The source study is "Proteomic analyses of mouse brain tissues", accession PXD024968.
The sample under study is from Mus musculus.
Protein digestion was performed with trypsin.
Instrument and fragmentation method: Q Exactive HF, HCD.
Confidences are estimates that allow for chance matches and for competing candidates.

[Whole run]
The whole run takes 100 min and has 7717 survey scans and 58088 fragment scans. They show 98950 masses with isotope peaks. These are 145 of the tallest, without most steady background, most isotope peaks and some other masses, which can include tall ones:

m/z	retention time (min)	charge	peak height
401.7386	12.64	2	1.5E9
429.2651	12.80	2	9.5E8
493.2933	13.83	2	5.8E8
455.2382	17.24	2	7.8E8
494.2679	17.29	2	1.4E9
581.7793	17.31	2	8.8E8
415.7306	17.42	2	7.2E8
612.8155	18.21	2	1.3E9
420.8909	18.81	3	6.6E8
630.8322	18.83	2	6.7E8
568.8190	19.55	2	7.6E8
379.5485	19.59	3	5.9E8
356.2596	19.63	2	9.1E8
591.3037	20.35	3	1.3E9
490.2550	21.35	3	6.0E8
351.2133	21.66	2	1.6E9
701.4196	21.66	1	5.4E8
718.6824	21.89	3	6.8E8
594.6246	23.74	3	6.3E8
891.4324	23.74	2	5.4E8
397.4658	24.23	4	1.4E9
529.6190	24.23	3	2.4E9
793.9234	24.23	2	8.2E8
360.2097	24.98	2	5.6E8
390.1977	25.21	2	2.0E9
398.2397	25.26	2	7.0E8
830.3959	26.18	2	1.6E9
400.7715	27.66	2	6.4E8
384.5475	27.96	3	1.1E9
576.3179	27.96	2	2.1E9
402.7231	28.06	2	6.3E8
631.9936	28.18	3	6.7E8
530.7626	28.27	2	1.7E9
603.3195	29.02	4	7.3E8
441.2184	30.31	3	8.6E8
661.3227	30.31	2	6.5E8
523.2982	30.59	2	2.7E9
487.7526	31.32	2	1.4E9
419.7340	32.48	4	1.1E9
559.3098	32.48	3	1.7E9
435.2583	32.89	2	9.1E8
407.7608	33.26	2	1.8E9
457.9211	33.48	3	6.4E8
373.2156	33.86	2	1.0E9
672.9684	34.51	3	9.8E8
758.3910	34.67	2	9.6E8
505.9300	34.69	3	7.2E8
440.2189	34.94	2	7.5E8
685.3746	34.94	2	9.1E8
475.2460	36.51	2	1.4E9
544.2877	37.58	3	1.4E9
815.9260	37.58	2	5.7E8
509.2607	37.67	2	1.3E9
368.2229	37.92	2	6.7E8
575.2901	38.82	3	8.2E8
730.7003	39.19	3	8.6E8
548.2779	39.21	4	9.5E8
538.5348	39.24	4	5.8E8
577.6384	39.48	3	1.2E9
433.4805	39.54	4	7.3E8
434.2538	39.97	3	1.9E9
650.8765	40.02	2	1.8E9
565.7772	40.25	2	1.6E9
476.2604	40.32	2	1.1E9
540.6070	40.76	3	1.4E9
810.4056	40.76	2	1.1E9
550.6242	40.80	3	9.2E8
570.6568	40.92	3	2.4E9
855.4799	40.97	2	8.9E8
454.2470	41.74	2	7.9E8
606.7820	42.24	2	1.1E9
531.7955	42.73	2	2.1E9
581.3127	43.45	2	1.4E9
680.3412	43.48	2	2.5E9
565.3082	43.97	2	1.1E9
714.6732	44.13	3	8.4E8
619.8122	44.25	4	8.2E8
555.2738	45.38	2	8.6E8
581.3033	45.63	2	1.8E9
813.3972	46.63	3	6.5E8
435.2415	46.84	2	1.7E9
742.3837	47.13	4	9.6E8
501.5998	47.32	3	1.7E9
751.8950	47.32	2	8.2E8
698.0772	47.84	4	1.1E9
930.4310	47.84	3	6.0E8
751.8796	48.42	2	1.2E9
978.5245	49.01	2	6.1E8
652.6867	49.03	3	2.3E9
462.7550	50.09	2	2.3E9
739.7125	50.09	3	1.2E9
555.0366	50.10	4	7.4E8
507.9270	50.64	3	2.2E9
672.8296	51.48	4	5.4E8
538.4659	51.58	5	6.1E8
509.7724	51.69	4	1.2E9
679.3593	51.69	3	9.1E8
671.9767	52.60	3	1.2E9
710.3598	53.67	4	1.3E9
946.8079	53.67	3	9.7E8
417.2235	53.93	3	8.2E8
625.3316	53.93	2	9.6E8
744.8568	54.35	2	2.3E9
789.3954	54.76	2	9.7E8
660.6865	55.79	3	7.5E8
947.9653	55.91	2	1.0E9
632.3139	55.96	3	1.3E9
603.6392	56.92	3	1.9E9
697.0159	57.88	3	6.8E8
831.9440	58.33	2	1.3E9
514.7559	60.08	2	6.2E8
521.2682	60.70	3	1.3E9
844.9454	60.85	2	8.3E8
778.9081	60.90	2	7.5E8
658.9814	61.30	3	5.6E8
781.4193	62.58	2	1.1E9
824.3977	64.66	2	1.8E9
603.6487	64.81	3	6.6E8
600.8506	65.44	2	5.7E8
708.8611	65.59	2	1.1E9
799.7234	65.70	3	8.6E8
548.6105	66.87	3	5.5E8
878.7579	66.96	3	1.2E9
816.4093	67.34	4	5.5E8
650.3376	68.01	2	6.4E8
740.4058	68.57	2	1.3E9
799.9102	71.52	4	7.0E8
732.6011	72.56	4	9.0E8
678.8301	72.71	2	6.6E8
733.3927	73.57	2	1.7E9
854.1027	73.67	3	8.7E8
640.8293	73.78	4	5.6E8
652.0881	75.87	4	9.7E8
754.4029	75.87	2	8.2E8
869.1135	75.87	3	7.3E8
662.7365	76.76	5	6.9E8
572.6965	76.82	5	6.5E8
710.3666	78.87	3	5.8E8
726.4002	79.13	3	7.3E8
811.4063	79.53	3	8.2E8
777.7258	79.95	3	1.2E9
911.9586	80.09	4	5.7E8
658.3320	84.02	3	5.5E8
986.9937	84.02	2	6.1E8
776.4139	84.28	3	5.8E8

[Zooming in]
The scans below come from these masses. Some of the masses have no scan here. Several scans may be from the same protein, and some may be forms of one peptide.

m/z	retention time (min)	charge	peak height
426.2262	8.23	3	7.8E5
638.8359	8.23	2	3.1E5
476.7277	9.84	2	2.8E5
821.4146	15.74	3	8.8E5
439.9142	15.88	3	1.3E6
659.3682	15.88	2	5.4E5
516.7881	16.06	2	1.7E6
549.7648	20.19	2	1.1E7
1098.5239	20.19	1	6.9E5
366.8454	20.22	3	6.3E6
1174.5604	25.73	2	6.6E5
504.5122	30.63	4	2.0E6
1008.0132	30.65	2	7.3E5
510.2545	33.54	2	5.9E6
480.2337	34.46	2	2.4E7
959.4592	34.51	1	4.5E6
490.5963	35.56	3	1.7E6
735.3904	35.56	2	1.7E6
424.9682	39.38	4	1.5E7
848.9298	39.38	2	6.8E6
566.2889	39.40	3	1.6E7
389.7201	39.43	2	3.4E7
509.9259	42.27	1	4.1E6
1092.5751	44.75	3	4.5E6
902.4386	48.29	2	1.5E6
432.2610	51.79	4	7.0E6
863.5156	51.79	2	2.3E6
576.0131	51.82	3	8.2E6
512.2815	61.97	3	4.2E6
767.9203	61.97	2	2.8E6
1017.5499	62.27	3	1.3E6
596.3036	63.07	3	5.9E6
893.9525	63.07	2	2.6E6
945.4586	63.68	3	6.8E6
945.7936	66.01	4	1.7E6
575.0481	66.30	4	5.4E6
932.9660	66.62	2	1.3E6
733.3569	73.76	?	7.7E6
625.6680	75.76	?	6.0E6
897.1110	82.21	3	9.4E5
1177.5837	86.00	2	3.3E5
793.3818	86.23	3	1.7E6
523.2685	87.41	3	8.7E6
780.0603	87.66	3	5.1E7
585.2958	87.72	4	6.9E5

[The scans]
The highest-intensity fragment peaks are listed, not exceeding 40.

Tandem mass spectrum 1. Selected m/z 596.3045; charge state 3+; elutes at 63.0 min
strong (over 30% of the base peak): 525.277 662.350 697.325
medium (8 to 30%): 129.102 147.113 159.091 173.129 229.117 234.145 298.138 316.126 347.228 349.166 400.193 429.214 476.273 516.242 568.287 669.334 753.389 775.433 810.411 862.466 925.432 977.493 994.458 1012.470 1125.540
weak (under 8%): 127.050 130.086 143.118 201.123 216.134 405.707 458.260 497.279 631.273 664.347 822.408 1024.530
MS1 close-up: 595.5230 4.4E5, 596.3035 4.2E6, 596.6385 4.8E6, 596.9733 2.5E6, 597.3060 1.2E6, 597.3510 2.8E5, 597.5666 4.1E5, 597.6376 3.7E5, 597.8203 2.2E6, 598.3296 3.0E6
Interpreted peaks:
m/z 129.102: y1-18
m/z 130.086: y1-17
m/z 147.113: y1
m/z 159.091: Imm-W
m/z 173.129: internal-SL-28
m/z 201.123: internal-SL
m/z 216.134: y2-18
m/z 229.117: internal-ID
m/z 234.145: y2
m/z 298.138: internal-PAE
m/z 316.126: internal-WE
m/z 347.228: y3
m/z 349.166: b7^2
m/z 400.193: b4
m/z 405.707: b8^2
m/z 429.214: internal-LWE
m/z 458.260: y4-18
m/z 476.273: y4
m/z 516.242: internal-SLWE
m/z 568.287: b6
m/z 662.350: y5
m/z 669.334: a7
m/z 697.325: b7
m/z 775.433: y6
m/z 810.411: b8
m/z 862.466: y7
m/z 925.432: b9
m/z 977.493: y8
m/z 994.458: b10-18
m/z 1012.470: b10
Assignment: GDARPAEIDSLWEISK - 0.99

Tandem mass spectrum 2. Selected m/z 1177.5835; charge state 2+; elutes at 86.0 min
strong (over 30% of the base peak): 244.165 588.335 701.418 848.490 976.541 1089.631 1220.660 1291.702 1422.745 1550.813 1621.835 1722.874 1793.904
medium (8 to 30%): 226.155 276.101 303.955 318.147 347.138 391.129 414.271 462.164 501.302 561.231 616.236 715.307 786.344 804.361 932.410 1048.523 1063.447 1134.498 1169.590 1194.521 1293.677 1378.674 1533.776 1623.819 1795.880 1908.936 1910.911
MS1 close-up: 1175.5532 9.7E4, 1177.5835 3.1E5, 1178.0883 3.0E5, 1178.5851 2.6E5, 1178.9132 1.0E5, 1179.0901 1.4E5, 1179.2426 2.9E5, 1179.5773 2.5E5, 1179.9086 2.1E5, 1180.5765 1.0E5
Interpreted peaks:
m/z 226.155: y2-18
m/z 244.165: y2
m/z 276.101: internal-M[+15.9949]Q
m/z 318.147: b3
m/z 347.138: internal-AM[+15.9949]Q
m/z 391.129: internal-M[+15.9949]QD
m/z 414.271: y4
m/z 462.164: internal-AM[+15.9949]QD
m/z 501.302: y5
m/z 561.231: b5
m/z 588.335: y6
m/z 701.418: y7
m/z 715.307: b7-18
m/z 786.344: b8-18
m/z 804.361: b8
m/z 848.490: y8
m/z 932.410: b9
m/z 976.541: y9
m/z 1063.447: b10
m/z 1089.631: y10
m/z 1134.498: b11
m/z 1220.660: y11
m/z 1291.702: y12
m/z 1422.745: y13
m/z 1533.776: y14-17
m/z 1550.813: y14
m/z 1621.835: y15
m/z 1722.874: y16
m/z 1793.904: y17
m/z 1908.936: y18
Assignment: VAM[+15.9949]QDATAQMAMLQFISSGLPK - 0.99

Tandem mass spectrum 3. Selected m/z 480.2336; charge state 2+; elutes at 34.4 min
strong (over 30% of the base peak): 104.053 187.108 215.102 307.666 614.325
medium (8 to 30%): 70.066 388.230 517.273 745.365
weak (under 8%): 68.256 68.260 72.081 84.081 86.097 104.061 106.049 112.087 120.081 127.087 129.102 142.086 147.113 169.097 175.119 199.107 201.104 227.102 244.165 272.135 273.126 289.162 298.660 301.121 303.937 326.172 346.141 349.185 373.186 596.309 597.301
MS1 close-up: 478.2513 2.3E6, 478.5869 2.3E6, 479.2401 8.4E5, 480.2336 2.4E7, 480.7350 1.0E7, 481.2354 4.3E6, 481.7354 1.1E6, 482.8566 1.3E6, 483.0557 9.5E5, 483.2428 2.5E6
Interpreted peaks:
m/z 70.066: Imm-P
m/z 72.081: Imm-V
m/z 104.053: Imm-M
m/z 112.087: Imm-R-17
m/z 175.119: y1
m/z 187.108: a2
m/z 199.107: internal-PE-28
m/z 215.102: b2
m/z 227.102: internal-PE
m/z 272.135: y2-17
m/z 289.162: y2
m/z 298.660: y5-18^2
m/z 307.666: y5^2
m/z 326.172: internal-PEV
m/z 346.141: b3
m/z 373.186: y6^2
m/z 388.230: y3
m/z 517.273: y4
m/z 596.309: y5-18
m/z 597.301: y5-17
m/z 614.325: y5
m/z 745.365: y6
Assignment: DVMPEVNR - 0.99

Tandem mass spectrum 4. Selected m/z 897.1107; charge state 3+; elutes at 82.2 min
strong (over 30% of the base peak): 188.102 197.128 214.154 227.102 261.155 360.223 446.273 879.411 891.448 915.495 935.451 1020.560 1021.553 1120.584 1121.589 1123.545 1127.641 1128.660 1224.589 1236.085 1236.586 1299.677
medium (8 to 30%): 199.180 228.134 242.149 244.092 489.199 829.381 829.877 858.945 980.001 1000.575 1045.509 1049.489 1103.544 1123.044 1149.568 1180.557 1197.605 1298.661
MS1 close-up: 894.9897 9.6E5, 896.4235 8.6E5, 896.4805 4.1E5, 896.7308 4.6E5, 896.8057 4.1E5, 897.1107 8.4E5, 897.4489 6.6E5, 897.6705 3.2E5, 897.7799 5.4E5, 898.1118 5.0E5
Interpreted peaks:
m/z 214.154: a2
m/z 242.149: b2
m/z 244.092: internal-AGD
m/z 261.155: y2
m/z 360.223: y3
m/z 489.199: internal-DMEI
m/z 858.945: y15^2
m/z 915.495: y16^2
m/z 1000.575: y9
m/z 1128.660: y10
m/z 1180.557: y21-17^2
m/z 1224.589: y22^2
Assignment: QIAGDDMEIC[+57.0215]ADELKNVLNTVVNK - 0.90

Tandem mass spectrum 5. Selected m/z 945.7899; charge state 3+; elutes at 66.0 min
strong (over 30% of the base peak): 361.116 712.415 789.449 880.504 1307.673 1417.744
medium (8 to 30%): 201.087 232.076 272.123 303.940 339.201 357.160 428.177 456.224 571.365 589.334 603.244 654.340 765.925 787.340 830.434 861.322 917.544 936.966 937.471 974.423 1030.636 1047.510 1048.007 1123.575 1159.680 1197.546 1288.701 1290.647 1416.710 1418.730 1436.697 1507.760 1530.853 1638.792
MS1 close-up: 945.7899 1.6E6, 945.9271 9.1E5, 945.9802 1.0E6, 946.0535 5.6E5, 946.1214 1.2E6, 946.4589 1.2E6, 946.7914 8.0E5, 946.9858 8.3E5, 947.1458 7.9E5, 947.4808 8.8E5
Interpreted peaks:
m/z 201.087: b2
m/z 272.123: b3
m/z 357.160: internal-QPM
m/z 428.177: internal-EPSN
m/z 456.224: internal-PMQV
m/z 654.340: y12^2
m/z 712.415: y6
m/z 880.504: y8
m/z 1047.510: y19^2
m/z 1048.007: y19^2 iso1
m/z 1290.647: y12-17
m/z 1307.673: y12
m/z 1507.760: y14
m/z 1638.792: y15
Assignment: EAALNNQPMQVMAEPSNEPAPALFHK picked at isotope +1 - 0.50 / EAALNN[+0.9840]QPMQVMAEPSNEPAPALFHK - 0.15 / EAALN[+0.9840]NQPMQVMAEPSNEPAPALFHK - 0.15

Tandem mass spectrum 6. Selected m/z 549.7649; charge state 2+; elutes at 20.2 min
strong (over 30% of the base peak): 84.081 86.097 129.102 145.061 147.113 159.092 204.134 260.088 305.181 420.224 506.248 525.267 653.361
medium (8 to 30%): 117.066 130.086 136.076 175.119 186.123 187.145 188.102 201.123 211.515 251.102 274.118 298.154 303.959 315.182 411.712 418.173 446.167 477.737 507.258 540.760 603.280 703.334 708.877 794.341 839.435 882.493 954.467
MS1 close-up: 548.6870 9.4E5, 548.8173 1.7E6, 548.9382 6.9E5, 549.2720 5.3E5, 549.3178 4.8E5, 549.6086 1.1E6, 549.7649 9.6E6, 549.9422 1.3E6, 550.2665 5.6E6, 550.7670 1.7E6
Interpreted peaks:
m/z 84.081: Imm-K-17
m/z 117.066: a2
m/z 129.102: y1-18
m/z 130.086: y1-17
m/z 136.076: Imm-Y
m/z 145.061: b2
m/z 147.113: y1
m/z 159.092: Imm-W
m/z 186.123: y2-18
m/z 204.134: y2
m/z 260.088: b3
m/z 305.181: y3
m/z 315.182: internal-WK
m/z 411.712: y7-17^2
m/z 418.173: a4
m/z 420.224: y7^2
m/z 446.167: b4
m/z 477.737: y8^2
m/z 506.248: y9^2
m/z 507.258: y5-18
m/z 525.267: y5
m/z 540.760: parent-18^2
m/z 653.361: y6
m/z 794.341: b7
m/z 839.435: y7
m/z 954.467: y8
Assignment: SGDWKGYTGK - 0.99

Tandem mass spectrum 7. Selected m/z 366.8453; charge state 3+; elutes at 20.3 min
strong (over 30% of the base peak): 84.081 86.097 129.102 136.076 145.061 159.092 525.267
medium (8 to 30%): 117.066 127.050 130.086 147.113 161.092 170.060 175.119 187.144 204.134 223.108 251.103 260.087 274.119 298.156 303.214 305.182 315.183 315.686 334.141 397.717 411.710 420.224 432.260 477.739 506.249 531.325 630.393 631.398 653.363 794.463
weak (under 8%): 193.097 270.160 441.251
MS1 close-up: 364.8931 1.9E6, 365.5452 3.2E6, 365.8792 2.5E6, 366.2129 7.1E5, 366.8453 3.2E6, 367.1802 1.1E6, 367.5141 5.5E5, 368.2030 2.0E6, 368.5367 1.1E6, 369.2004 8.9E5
Same neutral mass as scan 6, at another charge and at about the same time. The peaks in common include that scan's y1, y2, y3, y5, y6, y7^2, y8^2 and y9^2.
Interpreted peaks:
m/z 84.081: Imm-K-17
m/z 117.066: a2
m/z 127.050: b2-18
m/z 129.102: y1-18
m/z 130.086: y1-17
m/z 136.076: Imm-Y
m/z 145.061: b2
m/z 147.113: y1
m/z 159.092: Imm-W
m/z 204.134: y2
m/z 260.087: b3
m/z 305.182: y3
m/z 315.183: internal-WK
m/z 411.710: y7-17^2
m/z 420.224: y7^2
m/z 477.739: y8^2
m/z 506.249: y9^2
m/z 525.267: y5
m/z 653.363: y6
Assignment: SGDWKGYTGK - 0.99

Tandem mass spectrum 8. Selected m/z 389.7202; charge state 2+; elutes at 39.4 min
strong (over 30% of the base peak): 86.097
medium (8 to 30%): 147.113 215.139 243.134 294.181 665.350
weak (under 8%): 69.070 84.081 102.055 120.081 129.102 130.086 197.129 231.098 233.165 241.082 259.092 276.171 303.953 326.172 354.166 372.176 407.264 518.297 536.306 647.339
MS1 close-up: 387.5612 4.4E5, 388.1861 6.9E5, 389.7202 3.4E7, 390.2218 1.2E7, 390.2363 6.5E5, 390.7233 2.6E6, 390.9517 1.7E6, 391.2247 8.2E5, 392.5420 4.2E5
Interpreted peaks: no ion series assigned
Assignment: no reliable match

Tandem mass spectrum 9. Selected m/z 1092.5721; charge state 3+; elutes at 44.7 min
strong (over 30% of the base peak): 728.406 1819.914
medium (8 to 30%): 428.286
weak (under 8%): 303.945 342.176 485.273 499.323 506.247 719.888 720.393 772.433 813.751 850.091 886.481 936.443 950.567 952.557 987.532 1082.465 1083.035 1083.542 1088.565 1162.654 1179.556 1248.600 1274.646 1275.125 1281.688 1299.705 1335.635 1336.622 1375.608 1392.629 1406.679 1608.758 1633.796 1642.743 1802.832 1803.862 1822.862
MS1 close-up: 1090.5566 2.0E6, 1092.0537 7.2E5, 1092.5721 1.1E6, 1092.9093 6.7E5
Interpreted peaks: no ion series assigned
Assignment: no confident match

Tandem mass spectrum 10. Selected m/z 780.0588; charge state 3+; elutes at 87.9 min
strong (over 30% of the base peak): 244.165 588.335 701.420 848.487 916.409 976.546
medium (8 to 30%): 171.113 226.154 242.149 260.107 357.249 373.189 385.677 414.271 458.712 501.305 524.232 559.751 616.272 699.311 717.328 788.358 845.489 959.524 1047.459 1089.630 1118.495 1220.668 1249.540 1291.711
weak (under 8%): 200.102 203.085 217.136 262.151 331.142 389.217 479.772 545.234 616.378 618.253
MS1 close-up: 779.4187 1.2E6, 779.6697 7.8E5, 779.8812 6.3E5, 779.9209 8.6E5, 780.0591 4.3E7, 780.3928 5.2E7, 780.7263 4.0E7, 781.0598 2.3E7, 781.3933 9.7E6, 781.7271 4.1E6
Compared with scan 2, the neutral mass is about 16.00 Da lighter. Recurring here: that scan's y5, y6, y7, y8, y9, y10, y11 and y12. Moved by the same mass: that scan's b5 to 545.234, b8 to 788.358, b10 to 1047.459, b11 to 1118.495.
Interpreted peaks:
m/z 171.113: b2
m/z 200.102: internal-AQ
m/z 203.085: internal-AM
m/z 226.154: y2-18
m/z 242.149: y5-18^2
m/z 244.165: y2
m/z 260.107: internal-MQ
m/z 331.142: internal-AMQ
m/z 357.249: y3
m/z 373.189: internal-MLQ
m/z 389.217: internal-LQF
m/z 414.271: y4
m/z 479.772: y9-18^2
m/z 501.305: y5
m/z 545.234: b5
m/z 588.335: y6
m/z 616.272: b6
m/z 699.311: b7-18
m/z 701.420: y7
m/z 717.328: b7
m/z 788.358: b8
m/z 848.487: y8
m/z 959.524: y9-17
m/z 976.546: y9
m/z 1047.459: b10
m/z 1089.630: y10
m/z 1118.495: b11
m/z 1220.668: y11
m/z 1249.540: b12
m/z 1291.711: y12
Assignment: VAMQDATAQMAMLQFISSGLPK - 0.99

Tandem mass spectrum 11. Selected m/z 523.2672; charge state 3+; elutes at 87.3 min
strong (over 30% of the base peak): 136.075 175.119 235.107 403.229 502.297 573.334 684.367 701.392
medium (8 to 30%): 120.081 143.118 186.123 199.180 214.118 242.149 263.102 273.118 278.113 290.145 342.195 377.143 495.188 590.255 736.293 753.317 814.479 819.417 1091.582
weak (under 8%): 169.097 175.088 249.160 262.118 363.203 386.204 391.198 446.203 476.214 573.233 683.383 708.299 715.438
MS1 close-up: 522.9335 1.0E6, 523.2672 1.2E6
Interpreted peaks: no ion series assigned
Assignment: no peptide assigned
Several fragments fit a peptide of similar m/z: DFNVGGYIQAVLDR/3 at m/z 522.93, with y1 175.119, b2 263.102, y2 290.145, b3 377.143, y3 403.229, b4 476.214, y4 502.297, y5 573.334, b6 590.255, y6 701.392, b7 753.317, y7 814.479, y10 1091.582

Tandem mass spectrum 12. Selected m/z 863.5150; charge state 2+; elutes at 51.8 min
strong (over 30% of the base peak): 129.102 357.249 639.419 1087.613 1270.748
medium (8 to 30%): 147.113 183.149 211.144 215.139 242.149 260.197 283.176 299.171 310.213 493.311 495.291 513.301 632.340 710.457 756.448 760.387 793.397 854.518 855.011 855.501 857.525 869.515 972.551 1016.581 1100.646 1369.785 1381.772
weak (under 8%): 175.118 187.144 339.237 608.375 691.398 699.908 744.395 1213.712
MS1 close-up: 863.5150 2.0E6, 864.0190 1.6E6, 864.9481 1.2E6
Interpreted peaks:
m/z 129.102: y1-18
m/z 147.113: y1
m/z 183.149: internal-PL-28
m/z 187.144: a2
m/z 211.144: internal-PL
m/z 215.139: b2
m/z 242.149: internal-IQ
m/z 260.197: y2
m/z 283.176: internal-PGK
m/z 299.171: internal-IQG
m/z 310.213: b3-18
m/z 339.237: y3-18
m/z 357.249: y3
m/z 493.311: internal-PGKPL
m/z 495.291: b5-18
m/z 513.301: b5
m/z 608.375: b6-18
m/z 639.419: y6
m/z 691.398: y13-17^2
m/z 699.908: y13^2
m/z 710.457: y7
m/z 756.448: y14^2
m/z 854.518: parent-18^2
m/z 855.011: parent-17^2
m/z 857.525: y8
m/z 869.515: b8
m/z 972.551: y9
m/z 1016.581: b9
m/z 1087.613: b10
m/z 1100.646: y10
m/z 1270.748: y12
m/z 1369.785: b13
m/z 1381.772: y13-17
Assignment: LTIQGLKDFAPGKPLK - 0.99

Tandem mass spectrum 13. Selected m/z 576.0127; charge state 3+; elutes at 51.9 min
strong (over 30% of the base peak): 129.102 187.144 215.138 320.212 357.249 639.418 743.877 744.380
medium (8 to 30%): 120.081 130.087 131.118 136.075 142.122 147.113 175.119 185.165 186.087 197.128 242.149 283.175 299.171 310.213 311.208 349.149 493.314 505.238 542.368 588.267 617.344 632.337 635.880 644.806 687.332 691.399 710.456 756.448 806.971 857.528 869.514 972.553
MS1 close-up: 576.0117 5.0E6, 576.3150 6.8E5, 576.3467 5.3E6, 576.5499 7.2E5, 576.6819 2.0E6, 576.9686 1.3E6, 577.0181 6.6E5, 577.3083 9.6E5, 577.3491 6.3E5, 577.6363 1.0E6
Same neutral mass as scan 12, in a different charge state and at about the same time. The peaks in common include that scan's b8, y1, y3, y6, y7, y8, y9 and y14^2.
Interpreted peaks:
m/z 120.081: Imm-F
m/z 129.102: y1-18
m/z 130.087: y1-17
m/z 147.113: y1
m/z 186.087: internal-QG
m/z 187.144: a2
m/z 197.128: b2-18
m/z 215.138: b2
m/z 242.149: internal-IQ
m/z 283.175: internal-PGK
m/z 299.171: internal-IQG
m/z 310.213: b3-18
m/z 320.212: y6^2
m/z 357.249: y3
m/z 493.314: internal-PGKPL
m/z 542.368: y5
m/z 635.880: y12^2
m/z 639.418: y6
m/z 691.399: y13-17^2
m/z 710.456: y7
m/z 756.448: y14^2
m/z 806.971: y15^2
m/z 857.528: y8
m/z 869.514: b8
m/z 972.553: y9
Assignment: LTIQGLKDFAPGKPLK - 0.99

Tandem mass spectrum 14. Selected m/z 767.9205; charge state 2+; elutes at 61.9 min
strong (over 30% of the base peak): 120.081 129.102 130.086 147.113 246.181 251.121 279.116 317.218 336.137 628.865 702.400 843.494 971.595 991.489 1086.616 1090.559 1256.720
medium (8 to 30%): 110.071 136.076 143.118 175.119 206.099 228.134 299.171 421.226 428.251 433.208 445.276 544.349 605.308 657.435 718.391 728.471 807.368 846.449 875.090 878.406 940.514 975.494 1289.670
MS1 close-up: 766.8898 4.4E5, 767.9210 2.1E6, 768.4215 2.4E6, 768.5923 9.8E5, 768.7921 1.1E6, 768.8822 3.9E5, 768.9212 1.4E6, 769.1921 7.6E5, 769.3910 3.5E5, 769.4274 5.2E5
Interpreted peaks:
m/z 120.081: Imm-F
m/z 129.102: y1-18
m/z 130.086: y1-17
m/z 147.113: y1
m/z 228.134: internal-VQ
m/z 246.181: y2
m/z 251.121: a2
m/z 279.116: b2
m/z 299.171: internal-VQA
m/z 317.218: y3
m/z 336.137: b3
m/z 428.251: y4-17
m/z 433.208: internal-FGID
m/z 445.276: y4
m/z 544.349: y5
m/z 628.865: y12^2
m/z 657.435: y6
m/z 702.400: y13^2
m/z 728.471: y7
m/z 807.368: b7
m/z 843.494: y8
m/z 878.406: b8
m/z 971.595: y9
m/z 991.489: b9
m/z 1086.616: y10
m/z 1090.559: b10
m/z 1256.720: y12
Assignment: MFGIDKDAIVQAVK - 0.99

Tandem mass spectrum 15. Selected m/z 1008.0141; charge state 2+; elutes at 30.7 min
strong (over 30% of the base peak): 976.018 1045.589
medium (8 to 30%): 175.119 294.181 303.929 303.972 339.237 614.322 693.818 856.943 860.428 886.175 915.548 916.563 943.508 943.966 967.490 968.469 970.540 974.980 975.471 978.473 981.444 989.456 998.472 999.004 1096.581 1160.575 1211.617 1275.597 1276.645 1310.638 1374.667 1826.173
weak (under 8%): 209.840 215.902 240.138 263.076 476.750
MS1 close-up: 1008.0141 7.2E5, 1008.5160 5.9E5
Interpreted peaks:
m/z 175.119: y1
m/z 339.237: internal-PIK
m/z 614.322: y5
m/z 856.943: y15^2
m/z 860.428: y7
m/z 976.018: parent-64^2
m/z 999.004: parent-18^2
m/z 1160.575: y10
m/z 1275.597: y11
m/z 1374.667: y12
Assignment: SNTPIKVDGKDVM[+15.9949]PEVNR - 0.90

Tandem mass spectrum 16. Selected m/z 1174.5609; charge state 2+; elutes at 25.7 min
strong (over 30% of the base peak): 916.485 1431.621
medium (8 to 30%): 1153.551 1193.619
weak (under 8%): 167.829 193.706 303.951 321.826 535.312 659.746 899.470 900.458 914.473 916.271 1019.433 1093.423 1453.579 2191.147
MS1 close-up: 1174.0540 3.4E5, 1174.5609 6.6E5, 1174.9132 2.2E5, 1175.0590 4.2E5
Interpreted peaks: no ion series assigned
Assignment: unknown

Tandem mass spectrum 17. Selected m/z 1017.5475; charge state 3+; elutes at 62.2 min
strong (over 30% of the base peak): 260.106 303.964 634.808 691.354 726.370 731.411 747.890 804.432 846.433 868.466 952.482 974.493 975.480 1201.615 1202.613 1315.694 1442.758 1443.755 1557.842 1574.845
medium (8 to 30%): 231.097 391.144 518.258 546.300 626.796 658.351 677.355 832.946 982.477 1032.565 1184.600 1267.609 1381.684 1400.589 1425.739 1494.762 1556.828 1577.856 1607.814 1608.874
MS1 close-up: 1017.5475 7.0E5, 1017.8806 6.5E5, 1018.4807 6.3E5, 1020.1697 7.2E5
Interpreted peaks:
m/z 546.300: y5
m/z 634.808: b11^2
m/z 658.351: y12^2
m/z 691.354: b12^2
m/z 726.370: b6
m/z 731.411: y7
m/z 747.890: b13^2
m/z 804.432: b14^2
m/z 832.946: b15^2
m/z 846.433: y8
m/z 868.466: b16^2
m/z 975.480: y9
m/z 1184.600: y11-18
m/z 1202.613: y11
m/z 1315.694: y12
m/z 1381.684: b12
m/z 1425.739: y14-18
m/z 1443.755: y14
m/z 1494.762: b13
m/z 1556.828: y15
m/z 1557.842: y15 iso1
Assignment: FRGHLDNISNNLLIGAINIEN[+0.9840]GKANSVR - 0.90

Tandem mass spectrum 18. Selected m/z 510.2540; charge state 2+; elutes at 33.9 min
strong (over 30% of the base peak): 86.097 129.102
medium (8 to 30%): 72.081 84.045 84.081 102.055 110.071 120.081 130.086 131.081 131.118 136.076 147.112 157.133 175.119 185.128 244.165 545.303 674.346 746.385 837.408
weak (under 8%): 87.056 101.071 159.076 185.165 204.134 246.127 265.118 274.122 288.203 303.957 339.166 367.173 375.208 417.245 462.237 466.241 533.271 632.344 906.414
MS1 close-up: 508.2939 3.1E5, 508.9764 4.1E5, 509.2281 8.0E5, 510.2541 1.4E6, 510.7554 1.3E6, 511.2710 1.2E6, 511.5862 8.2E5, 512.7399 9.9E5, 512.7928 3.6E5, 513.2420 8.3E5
Interpreted peaks:
m/z 84.081: Imm-K-17
m/z 86.097: Imm-L/I
m/z 87.056: Imm-N
m/z 129.102: y1-18
m/z 130.086: y1-17
m/z 147.112: y1
m/z 244.165: y2
m/z 246.127: a2
m/z 274.122: b2
m/z 375.208: y3
m/z 462.237: y4
m/z 632.344: y6
m/z 746.385: y7
m/z 906.414: y8
Assignment: IC[+57.0215]NGISMPK - 0.99

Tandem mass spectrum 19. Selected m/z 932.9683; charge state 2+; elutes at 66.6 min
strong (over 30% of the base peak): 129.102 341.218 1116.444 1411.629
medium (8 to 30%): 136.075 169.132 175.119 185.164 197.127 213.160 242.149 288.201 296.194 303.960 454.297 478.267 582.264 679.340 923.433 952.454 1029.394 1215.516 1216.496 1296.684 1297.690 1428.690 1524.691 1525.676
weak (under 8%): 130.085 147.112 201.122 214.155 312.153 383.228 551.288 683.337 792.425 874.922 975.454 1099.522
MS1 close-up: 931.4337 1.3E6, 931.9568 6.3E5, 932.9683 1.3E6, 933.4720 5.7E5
Interpreted peaks:
m/z 129.102: y1-18
m/z 130.085: y1-17
m/z 147.112: y1
m/z 169.132: internal-PV-28
m/z 185.164: a2
m/z 197.127: internal-PV
m/z 213.160: b2
m/z 214.155: internal-LQ-28
m/z 242.149: internal-LQ
m/z 296.194: internal-PVV
m/z 341.218: b3
m/z 383.228: internal-PVVS
m/z 454.297: b4
m/z 582.264: y4
m/z 874.922: y15-17^2
m/z 1029.394: y8
m/z 1116.444: y9
m/z 1215.516: y10
m/z 1411.629: y12
m/z 1524.691: y13
Assignment: VLQLPVVSGTC[+57.0215]EC[+57.0215]FQK - 0.99

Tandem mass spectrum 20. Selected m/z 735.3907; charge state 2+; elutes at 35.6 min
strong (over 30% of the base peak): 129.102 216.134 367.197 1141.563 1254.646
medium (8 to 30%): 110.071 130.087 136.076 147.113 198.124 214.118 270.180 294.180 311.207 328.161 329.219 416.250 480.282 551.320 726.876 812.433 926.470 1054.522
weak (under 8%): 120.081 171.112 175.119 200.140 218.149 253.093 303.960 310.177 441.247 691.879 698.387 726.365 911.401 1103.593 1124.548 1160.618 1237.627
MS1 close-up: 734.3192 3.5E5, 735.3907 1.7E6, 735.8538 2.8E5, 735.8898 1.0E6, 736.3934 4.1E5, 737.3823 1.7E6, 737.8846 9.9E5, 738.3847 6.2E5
Interpreted peaks:
m/z 120.081: Imm-F
m/z 129.102: y1-18
m/z 130.087: y1-17
m/z 136.076: Imm-Y
m/z 147.113: y1
m/z 171.112: internal-LG
m/z 198.124: b2-18
m/z 216.134: b2
m/z 310.177: y2
m/z 311.207: b3-18
m/z 329.219: b3
m/z 367.197: y3
m/z 416.250: b4
m/z 480.282: y4
m/z 551.320: y5
m/z 691.879: y12^2
m/z 698.387: y6
m/z 726.876: parent-17^2
m/z 812.433: y7
m/z 926.470: y8
m/z 1054.522: y9
m/z 1103.593: b10
m/z 1124.548: y10-17
m/z 1141.563: y10
m/z 1160.618: b11
m/z 1237.627: y11-17
m/z 1254.646: y11
Assignment: SKLSQNNFALGYK - 0.99

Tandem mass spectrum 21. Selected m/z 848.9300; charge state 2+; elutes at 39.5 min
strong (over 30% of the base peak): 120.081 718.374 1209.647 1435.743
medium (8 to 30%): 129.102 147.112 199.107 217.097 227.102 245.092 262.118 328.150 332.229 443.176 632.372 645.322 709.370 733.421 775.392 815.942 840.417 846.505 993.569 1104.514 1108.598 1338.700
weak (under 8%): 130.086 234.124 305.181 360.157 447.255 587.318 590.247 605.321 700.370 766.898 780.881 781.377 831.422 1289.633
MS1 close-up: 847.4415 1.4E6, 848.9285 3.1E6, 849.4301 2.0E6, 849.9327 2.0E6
Interpreted peaks:
m/z 120.081: Imm-F
m/z 129.102: y1-18
m/z 130.086: y1-17
m/z 147.112: y1
m/z 199.107: internal-PE-28
m/z 227.102: internal-PE
m/z 234.124: a2
m/z 245.092: b2-17
m/z 262.118: b2
m/z 328.150: internal-PET
m/z 332.229: y3
m/z 443.176: internal-PETD
m/z 447.255: y4
m/z 590.247: internal-PETDF
m/z 605.321: y11^2
m/z 632.372: y6
m/z 709.370: y13-18^2
m/z 718.374: y13^2
m/z 733.421: y7
m/z 775.392: y14^2
m/z 840.417: parent-17^2
m/z 846.505: y8
m/z 993.569: y9
m/z 1108.598: y10
m/z 1209.647: y11
m/z 1338.700: y12
m/z 1435.743: y13
Assignment: FNPETDFLTGKDGKK - 0.99

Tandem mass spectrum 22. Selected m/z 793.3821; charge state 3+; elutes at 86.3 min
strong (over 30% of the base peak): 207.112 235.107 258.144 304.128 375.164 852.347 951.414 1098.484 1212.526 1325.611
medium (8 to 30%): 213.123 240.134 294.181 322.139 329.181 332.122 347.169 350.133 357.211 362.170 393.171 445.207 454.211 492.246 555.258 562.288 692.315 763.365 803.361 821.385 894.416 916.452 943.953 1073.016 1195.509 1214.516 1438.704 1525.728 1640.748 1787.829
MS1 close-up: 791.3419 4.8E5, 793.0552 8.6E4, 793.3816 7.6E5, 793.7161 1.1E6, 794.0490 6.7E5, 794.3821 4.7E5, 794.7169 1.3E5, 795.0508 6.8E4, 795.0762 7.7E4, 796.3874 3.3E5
Interpreted peaks:
m/z 207.112: a2
m/z 235.107: b2
m/z 240.134: internal-SAV-18
m/z 258.144: internal-SAV
m/z 294.181: y2
m/z 304.128: b3-18
m/z 322.139: b3
m/z 332.122: internal-FDS-18
m/z 350.133: internal-FDS
m/z 357.211: internal-SAVV
m/z 362.170: internal-VFD
m/z 375.164: b4-18
m/z 393.171: b4
m/z 454.211: y3
m/z 492.246: b5
m/z 555.258: y4
m/z 692.315: y5
m/z 763.365: y12^2
m/z 852.347: y6
m/z 894.416: y14^2
m/z 943.953: y15^2
m/z 951.414: y7
m/z 1098.484: y8
m/z 1195.509: y9-17
m/z 1212.526: y9
m/z 1325.611: y10
m/z 1438.704: y11
m/z 1525.728: y12
m/z 1640.748: y13
m/z 1787.829: y14
Assignment: AYSAVVFDSLINFVC[+57.0215]HTC[+57.0215]FK - 0.99

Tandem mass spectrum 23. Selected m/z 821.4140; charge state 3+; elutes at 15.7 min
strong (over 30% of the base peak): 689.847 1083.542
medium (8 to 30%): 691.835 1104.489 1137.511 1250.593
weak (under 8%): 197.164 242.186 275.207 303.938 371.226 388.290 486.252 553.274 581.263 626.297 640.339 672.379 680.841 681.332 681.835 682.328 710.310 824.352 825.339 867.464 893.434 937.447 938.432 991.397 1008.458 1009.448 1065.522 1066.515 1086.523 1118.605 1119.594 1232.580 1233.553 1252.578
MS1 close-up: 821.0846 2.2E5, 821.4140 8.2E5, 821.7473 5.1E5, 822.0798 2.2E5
Interpreted peaks: no ion series assigned
Assignment: unidentified

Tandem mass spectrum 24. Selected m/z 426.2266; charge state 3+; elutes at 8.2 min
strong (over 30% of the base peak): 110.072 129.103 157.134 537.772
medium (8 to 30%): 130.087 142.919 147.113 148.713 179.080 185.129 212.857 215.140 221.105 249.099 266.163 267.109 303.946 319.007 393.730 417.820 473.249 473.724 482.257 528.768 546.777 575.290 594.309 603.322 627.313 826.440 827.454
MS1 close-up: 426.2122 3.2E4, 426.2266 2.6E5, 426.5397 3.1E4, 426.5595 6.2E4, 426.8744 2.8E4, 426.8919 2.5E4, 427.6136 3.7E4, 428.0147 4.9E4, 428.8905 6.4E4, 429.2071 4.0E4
Interpreted peaks:
m/z 110.072: Imm-H
m/z 129.103: y1-18
m/z 130.087: y1-17
m/z 147.113: y1
m/z 157.134: a2
m/z 185.129: b2
m/z 249.099: internal-EH-18
m/z 266.163: y2-18
m/z 267.109: internal-EH
m/z 473.249: y8-18^2
m/z 482.257: y8^2
m/z 537.772: y9-18^2
m/z 546.777: y9^2
m/z 594.309: y10-18^2
m/z 603.322: y10^2
m/z 627.313: y5
m/z 826.440: y7
Assignment: ALEHAKDEVHK - 0.99

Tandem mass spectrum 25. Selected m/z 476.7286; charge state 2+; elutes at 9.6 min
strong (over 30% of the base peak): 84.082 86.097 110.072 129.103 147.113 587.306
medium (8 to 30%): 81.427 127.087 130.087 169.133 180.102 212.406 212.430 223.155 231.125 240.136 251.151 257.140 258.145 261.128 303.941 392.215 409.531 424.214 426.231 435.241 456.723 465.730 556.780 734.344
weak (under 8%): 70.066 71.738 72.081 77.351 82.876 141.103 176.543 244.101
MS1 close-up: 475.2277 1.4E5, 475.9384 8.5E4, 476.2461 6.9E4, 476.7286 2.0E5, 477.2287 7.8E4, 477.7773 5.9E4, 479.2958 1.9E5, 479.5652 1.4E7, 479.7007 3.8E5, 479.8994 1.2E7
Interpreted peaks: no ion series assigned
Assignment: unidentified

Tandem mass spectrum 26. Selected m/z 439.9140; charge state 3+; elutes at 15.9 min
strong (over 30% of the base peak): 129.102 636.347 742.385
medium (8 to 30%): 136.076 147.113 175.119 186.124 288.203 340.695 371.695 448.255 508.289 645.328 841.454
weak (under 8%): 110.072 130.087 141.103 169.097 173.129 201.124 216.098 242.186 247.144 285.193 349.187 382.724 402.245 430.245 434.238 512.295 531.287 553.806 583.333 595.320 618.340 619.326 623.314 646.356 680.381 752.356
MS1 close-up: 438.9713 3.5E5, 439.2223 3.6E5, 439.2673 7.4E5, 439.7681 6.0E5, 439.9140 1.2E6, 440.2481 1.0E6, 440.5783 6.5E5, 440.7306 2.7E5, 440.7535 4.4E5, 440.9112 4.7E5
Interpreted peaks:
m/z 136.076: Imm-Y
m/z 175.119: y1
m/z 285.193: internal-GKV
m/z 288.203: y2
m/z 349.187: b3
m/z 371.695: y6^2
m/z 402.245: y3
m/z 434.238: parent-17^3
m/z 448.255: internal-YGKV
m/z 531.287: y4
m/z 595.320: y10^2
m/z 645.328: y5
m/z 742.385: y6
m/z 841.454: y7
Assignment: KYGKVPNENIR - 0.98

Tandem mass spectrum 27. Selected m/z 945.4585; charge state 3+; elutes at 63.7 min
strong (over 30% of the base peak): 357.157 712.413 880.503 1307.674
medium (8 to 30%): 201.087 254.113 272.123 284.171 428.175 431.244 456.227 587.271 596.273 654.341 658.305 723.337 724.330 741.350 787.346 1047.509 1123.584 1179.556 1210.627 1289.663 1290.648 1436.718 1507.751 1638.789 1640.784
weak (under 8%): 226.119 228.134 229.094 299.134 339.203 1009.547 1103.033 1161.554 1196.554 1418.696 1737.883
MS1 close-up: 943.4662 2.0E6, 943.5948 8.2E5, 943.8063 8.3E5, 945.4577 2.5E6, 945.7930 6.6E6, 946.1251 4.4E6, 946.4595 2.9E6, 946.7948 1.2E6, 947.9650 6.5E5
Interpreted peaks:
m/z 201.087: b2
m/z 226.119: internal-QP
m/z 228.134: internal-LN
m/z 229.094: internal-NN
m/z 254.113: b3-18
m/z 272.123: b3
m/z 284.171: y2
m/z 299.134: internal-PSN
m/z 357.157: internal-QPM
m/z 428.175: internal-EPSN
m/z 431.244: y3
m/z 456.227: internal-PMQV
m/z 587.271: internal-PMQVM
m/z 654.341: y12^2
m/z 658.305: internal-PMQVMA
m/z 712.413: y6
m/z 723.337: b7-18
m/z 724.330: b7-17
m/z 741.350: b7
m/z 880.503: y8
m/z 1009.547: y9
m/z 1047.509: y19^2
m/z 1103.033: y20-17^2
m/z 1123.584: y10
m/z 1210.627: y11
m/z 1289.663: y12-18
m/z 1290.648: y12-17
m/z 1307.674: y12
m/z 1418.696: y13-18
m/z 1436.718: y13
m/z 1507.751: y14
m/z 1638.789: y15
Assignment: EAALNNQPMQVMAEPSNEPAPALFHK - 0.99

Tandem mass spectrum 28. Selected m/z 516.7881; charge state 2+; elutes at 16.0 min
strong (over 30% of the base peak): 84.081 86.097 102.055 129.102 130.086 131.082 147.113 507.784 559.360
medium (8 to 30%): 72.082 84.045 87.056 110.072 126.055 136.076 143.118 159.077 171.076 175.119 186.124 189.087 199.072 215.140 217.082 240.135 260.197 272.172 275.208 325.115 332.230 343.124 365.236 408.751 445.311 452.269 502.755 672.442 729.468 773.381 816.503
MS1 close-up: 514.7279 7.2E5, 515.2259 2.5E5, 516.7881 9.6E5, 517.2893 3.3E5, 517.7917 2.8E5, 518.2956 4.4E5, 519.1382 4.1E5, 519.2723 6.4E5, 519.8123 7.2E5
Interpreted peaks:
m/z 84.045: Imm-E-18
m/z 84.081: Imm-K-17
m/z 86.097: Imm-L/I
m/z 87.056: Imm-N
m/z 102.055: a1
m/z 129.102: y1-18
m/z 130.086: y1-17
m/z 147.113: y1
m/z 186.124: internal-GK
m/z 189.087: a2
m/z 199.072: b2-18
m/z 217.082: b2
m/z 275.208: y2
m/z 332.230: y3
m/z 343.124: b4-18
m/z 365.236: y7^2
m/z 408.751: y8^2
m/z 445.311: y4
m/z 452.269: y9^2
m/z 507.784: parent-18^2
m/z 559.360: y5
m/z 672.442: y6
m/z 729.468: y7
m/z 816.503: y8
Assignment: ESSGLNLGKK - 0.99

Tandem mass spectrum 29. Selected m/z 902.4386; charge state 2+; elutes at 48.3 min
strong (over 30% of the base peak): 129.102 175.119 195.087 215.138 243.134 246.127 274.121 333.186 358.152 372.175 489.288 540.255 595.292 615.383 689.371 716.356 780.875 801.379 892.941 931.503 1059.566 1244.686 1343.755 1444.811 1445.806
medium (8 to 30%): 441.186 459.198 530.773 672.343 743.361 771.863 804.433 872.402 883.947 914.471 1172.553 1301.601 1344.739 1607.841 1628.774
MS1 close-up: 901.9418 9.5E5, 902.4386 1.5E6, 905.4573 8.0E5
Interpreted peaks: no ion series assigned
Assignment: no reliable match
Several fragments fit a peptide of similar m/z: IEELEEEIEAERASR/2 at m/z 901.94, with y1 175.119, b2 243.134, y3 333.186, b3 372.175, y4 489.288, y6 689.371, b14 1628.774

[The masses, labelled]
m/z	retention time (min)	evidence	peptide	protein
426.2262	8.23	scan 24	ALEHAKDEVHK	Fsd2
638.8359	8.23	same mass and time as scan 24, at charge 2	ALEHAKDEVHK	Fsd2
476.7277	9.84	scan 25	unknown	-
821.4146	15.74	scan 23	unknown	-
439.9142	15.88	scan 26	KYGKVPNENIR	Smyd1
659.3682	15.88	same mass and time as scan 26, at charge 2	KYGKVPNENIR	Smyd1
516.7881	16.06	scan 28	ESSGLNLGKK	Myoz1
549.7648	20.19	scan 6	SGDWKGYTGK	Gpi
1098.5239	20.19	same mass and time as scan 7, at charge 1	SGDWKGYTGK	Gpi
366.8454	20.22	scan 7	SGDWKGYTGK	Gpi
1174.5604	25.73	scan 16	unknown	-
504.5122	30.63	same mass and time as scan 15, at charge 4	SNTPIKVDGKDVM[+15.9949]PEVNR	Gpi
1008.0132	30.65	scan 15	SNTPIKVDGKDVM[+15.9949]PEVNR	Gpi
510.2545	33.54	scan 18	IC[+57.0215]NGISMPK	Fsd2
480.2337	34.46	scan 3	DVMPEVNR	Gpi
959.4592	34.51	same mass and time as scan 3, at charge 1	DVMPEVNR	Gpi
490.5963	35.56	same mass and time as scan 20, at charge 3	SKLSQNNFALGYK	Vdac3
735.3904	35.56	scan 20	SKLSQNNFALGYK	Vdac3
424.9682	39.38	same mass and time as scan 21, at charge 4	FNPETDFLTGKDGKK	Aco2
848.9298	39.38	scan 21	FNPETDFLTGKDGKK	Aco2
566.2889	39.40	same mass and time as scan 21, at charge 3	FNPETDFLTGKDGKK	Aco2
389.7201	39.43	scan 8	unknown	-
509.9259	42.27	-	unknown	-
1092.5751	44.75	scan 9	unknown	-
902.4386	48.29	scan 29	unknown	-
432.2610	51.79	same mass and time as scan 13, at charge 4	LTIQGLKDFAPGKPLK	Aco2
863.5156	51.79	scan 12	LTIQGLKDFAPGKPLK	Aco2
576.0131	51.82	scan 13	LTIQGLKDFAPGKPLK	Aco2
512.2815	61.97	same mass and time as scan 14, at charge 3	MFGIDKDAIVQAVK	Tkt
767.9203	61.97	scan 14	MFGIDKDAIVQAVK	Tkt
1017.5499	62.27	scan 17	FRGHLDNISNNLLIGAINIEN[+0.9840]GKANSVR	Aco2
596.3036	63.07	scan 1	GDARPAEIDSLWEISK	Ndufv1
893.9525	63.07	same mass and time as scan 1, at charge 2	GDARPAEIDSLWEISK	Ndufv1
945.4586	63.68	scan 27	EAALNNQPMQVMAEPSNEPAPALFHK	Smyd1
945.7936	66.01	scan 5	EAALNNQPMQVMAEPSNEPAPALFHK picked at isotope +1 (uncertain)	Smyd1, if the peptide is right
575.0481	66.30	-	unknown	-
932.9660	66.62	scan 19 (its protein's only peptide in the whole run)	VLQLPVVSGTC[+57.0215]EC[+57.0215]FQK	Plin1 (rests on one peptide)
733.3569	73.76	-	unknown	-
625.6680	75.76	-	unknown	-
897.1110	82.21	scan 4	QIAGDDMEIC[+57.0215]ADELKNVLNTVVNK	Capn3
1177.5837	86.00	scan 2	VAM[+15.9949]QDATAQMAMLQFISSGLPK	Aco2
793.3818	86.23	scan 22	AYSAVVFDSLINFVC[+57.0215]HTC[+57.0215]FK	Smyd1
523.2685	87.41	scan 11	unknown	-
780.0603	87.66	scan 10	VAMQDATAQMAMLQFISSGLPK	Aco2
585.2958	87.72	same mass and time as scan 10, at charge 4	VAMQDATAQMAMLQFISSGLPK	Aco2

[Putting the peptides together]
- Scans 2, 10, 12, 13, 17 and 21: 4 peptides of Aconitate hydratase, mitochondrial (Aco2, Q99KI0). These scans cover residues 96-117, 507-521, 606-633 and 724-739 of its 780 residues.
- Scans 3, 6, 7 and 15: 3 peptides of Glucose-6-phosphate isomerase (Gpi, P06745). These scans cover residues 107-124 and 138-147 of its 558 residues.
- Scans 18 and 24: 2 peptides of Fibronectin type III and SPRY domain-containing protein 2 (Fsd2, Q8BZ52). These scans cover residues 175-185 and 703-711 of its 716 residues.
- Scans 22, 26 and 27: 3 peptides of Histone-lysine N-methyltransferase Smyd1 (Smyd1, P97443). These scans cover residues 38-57, 95-105 and 463-488 of its 490 residues. Scan 5 may belong here too.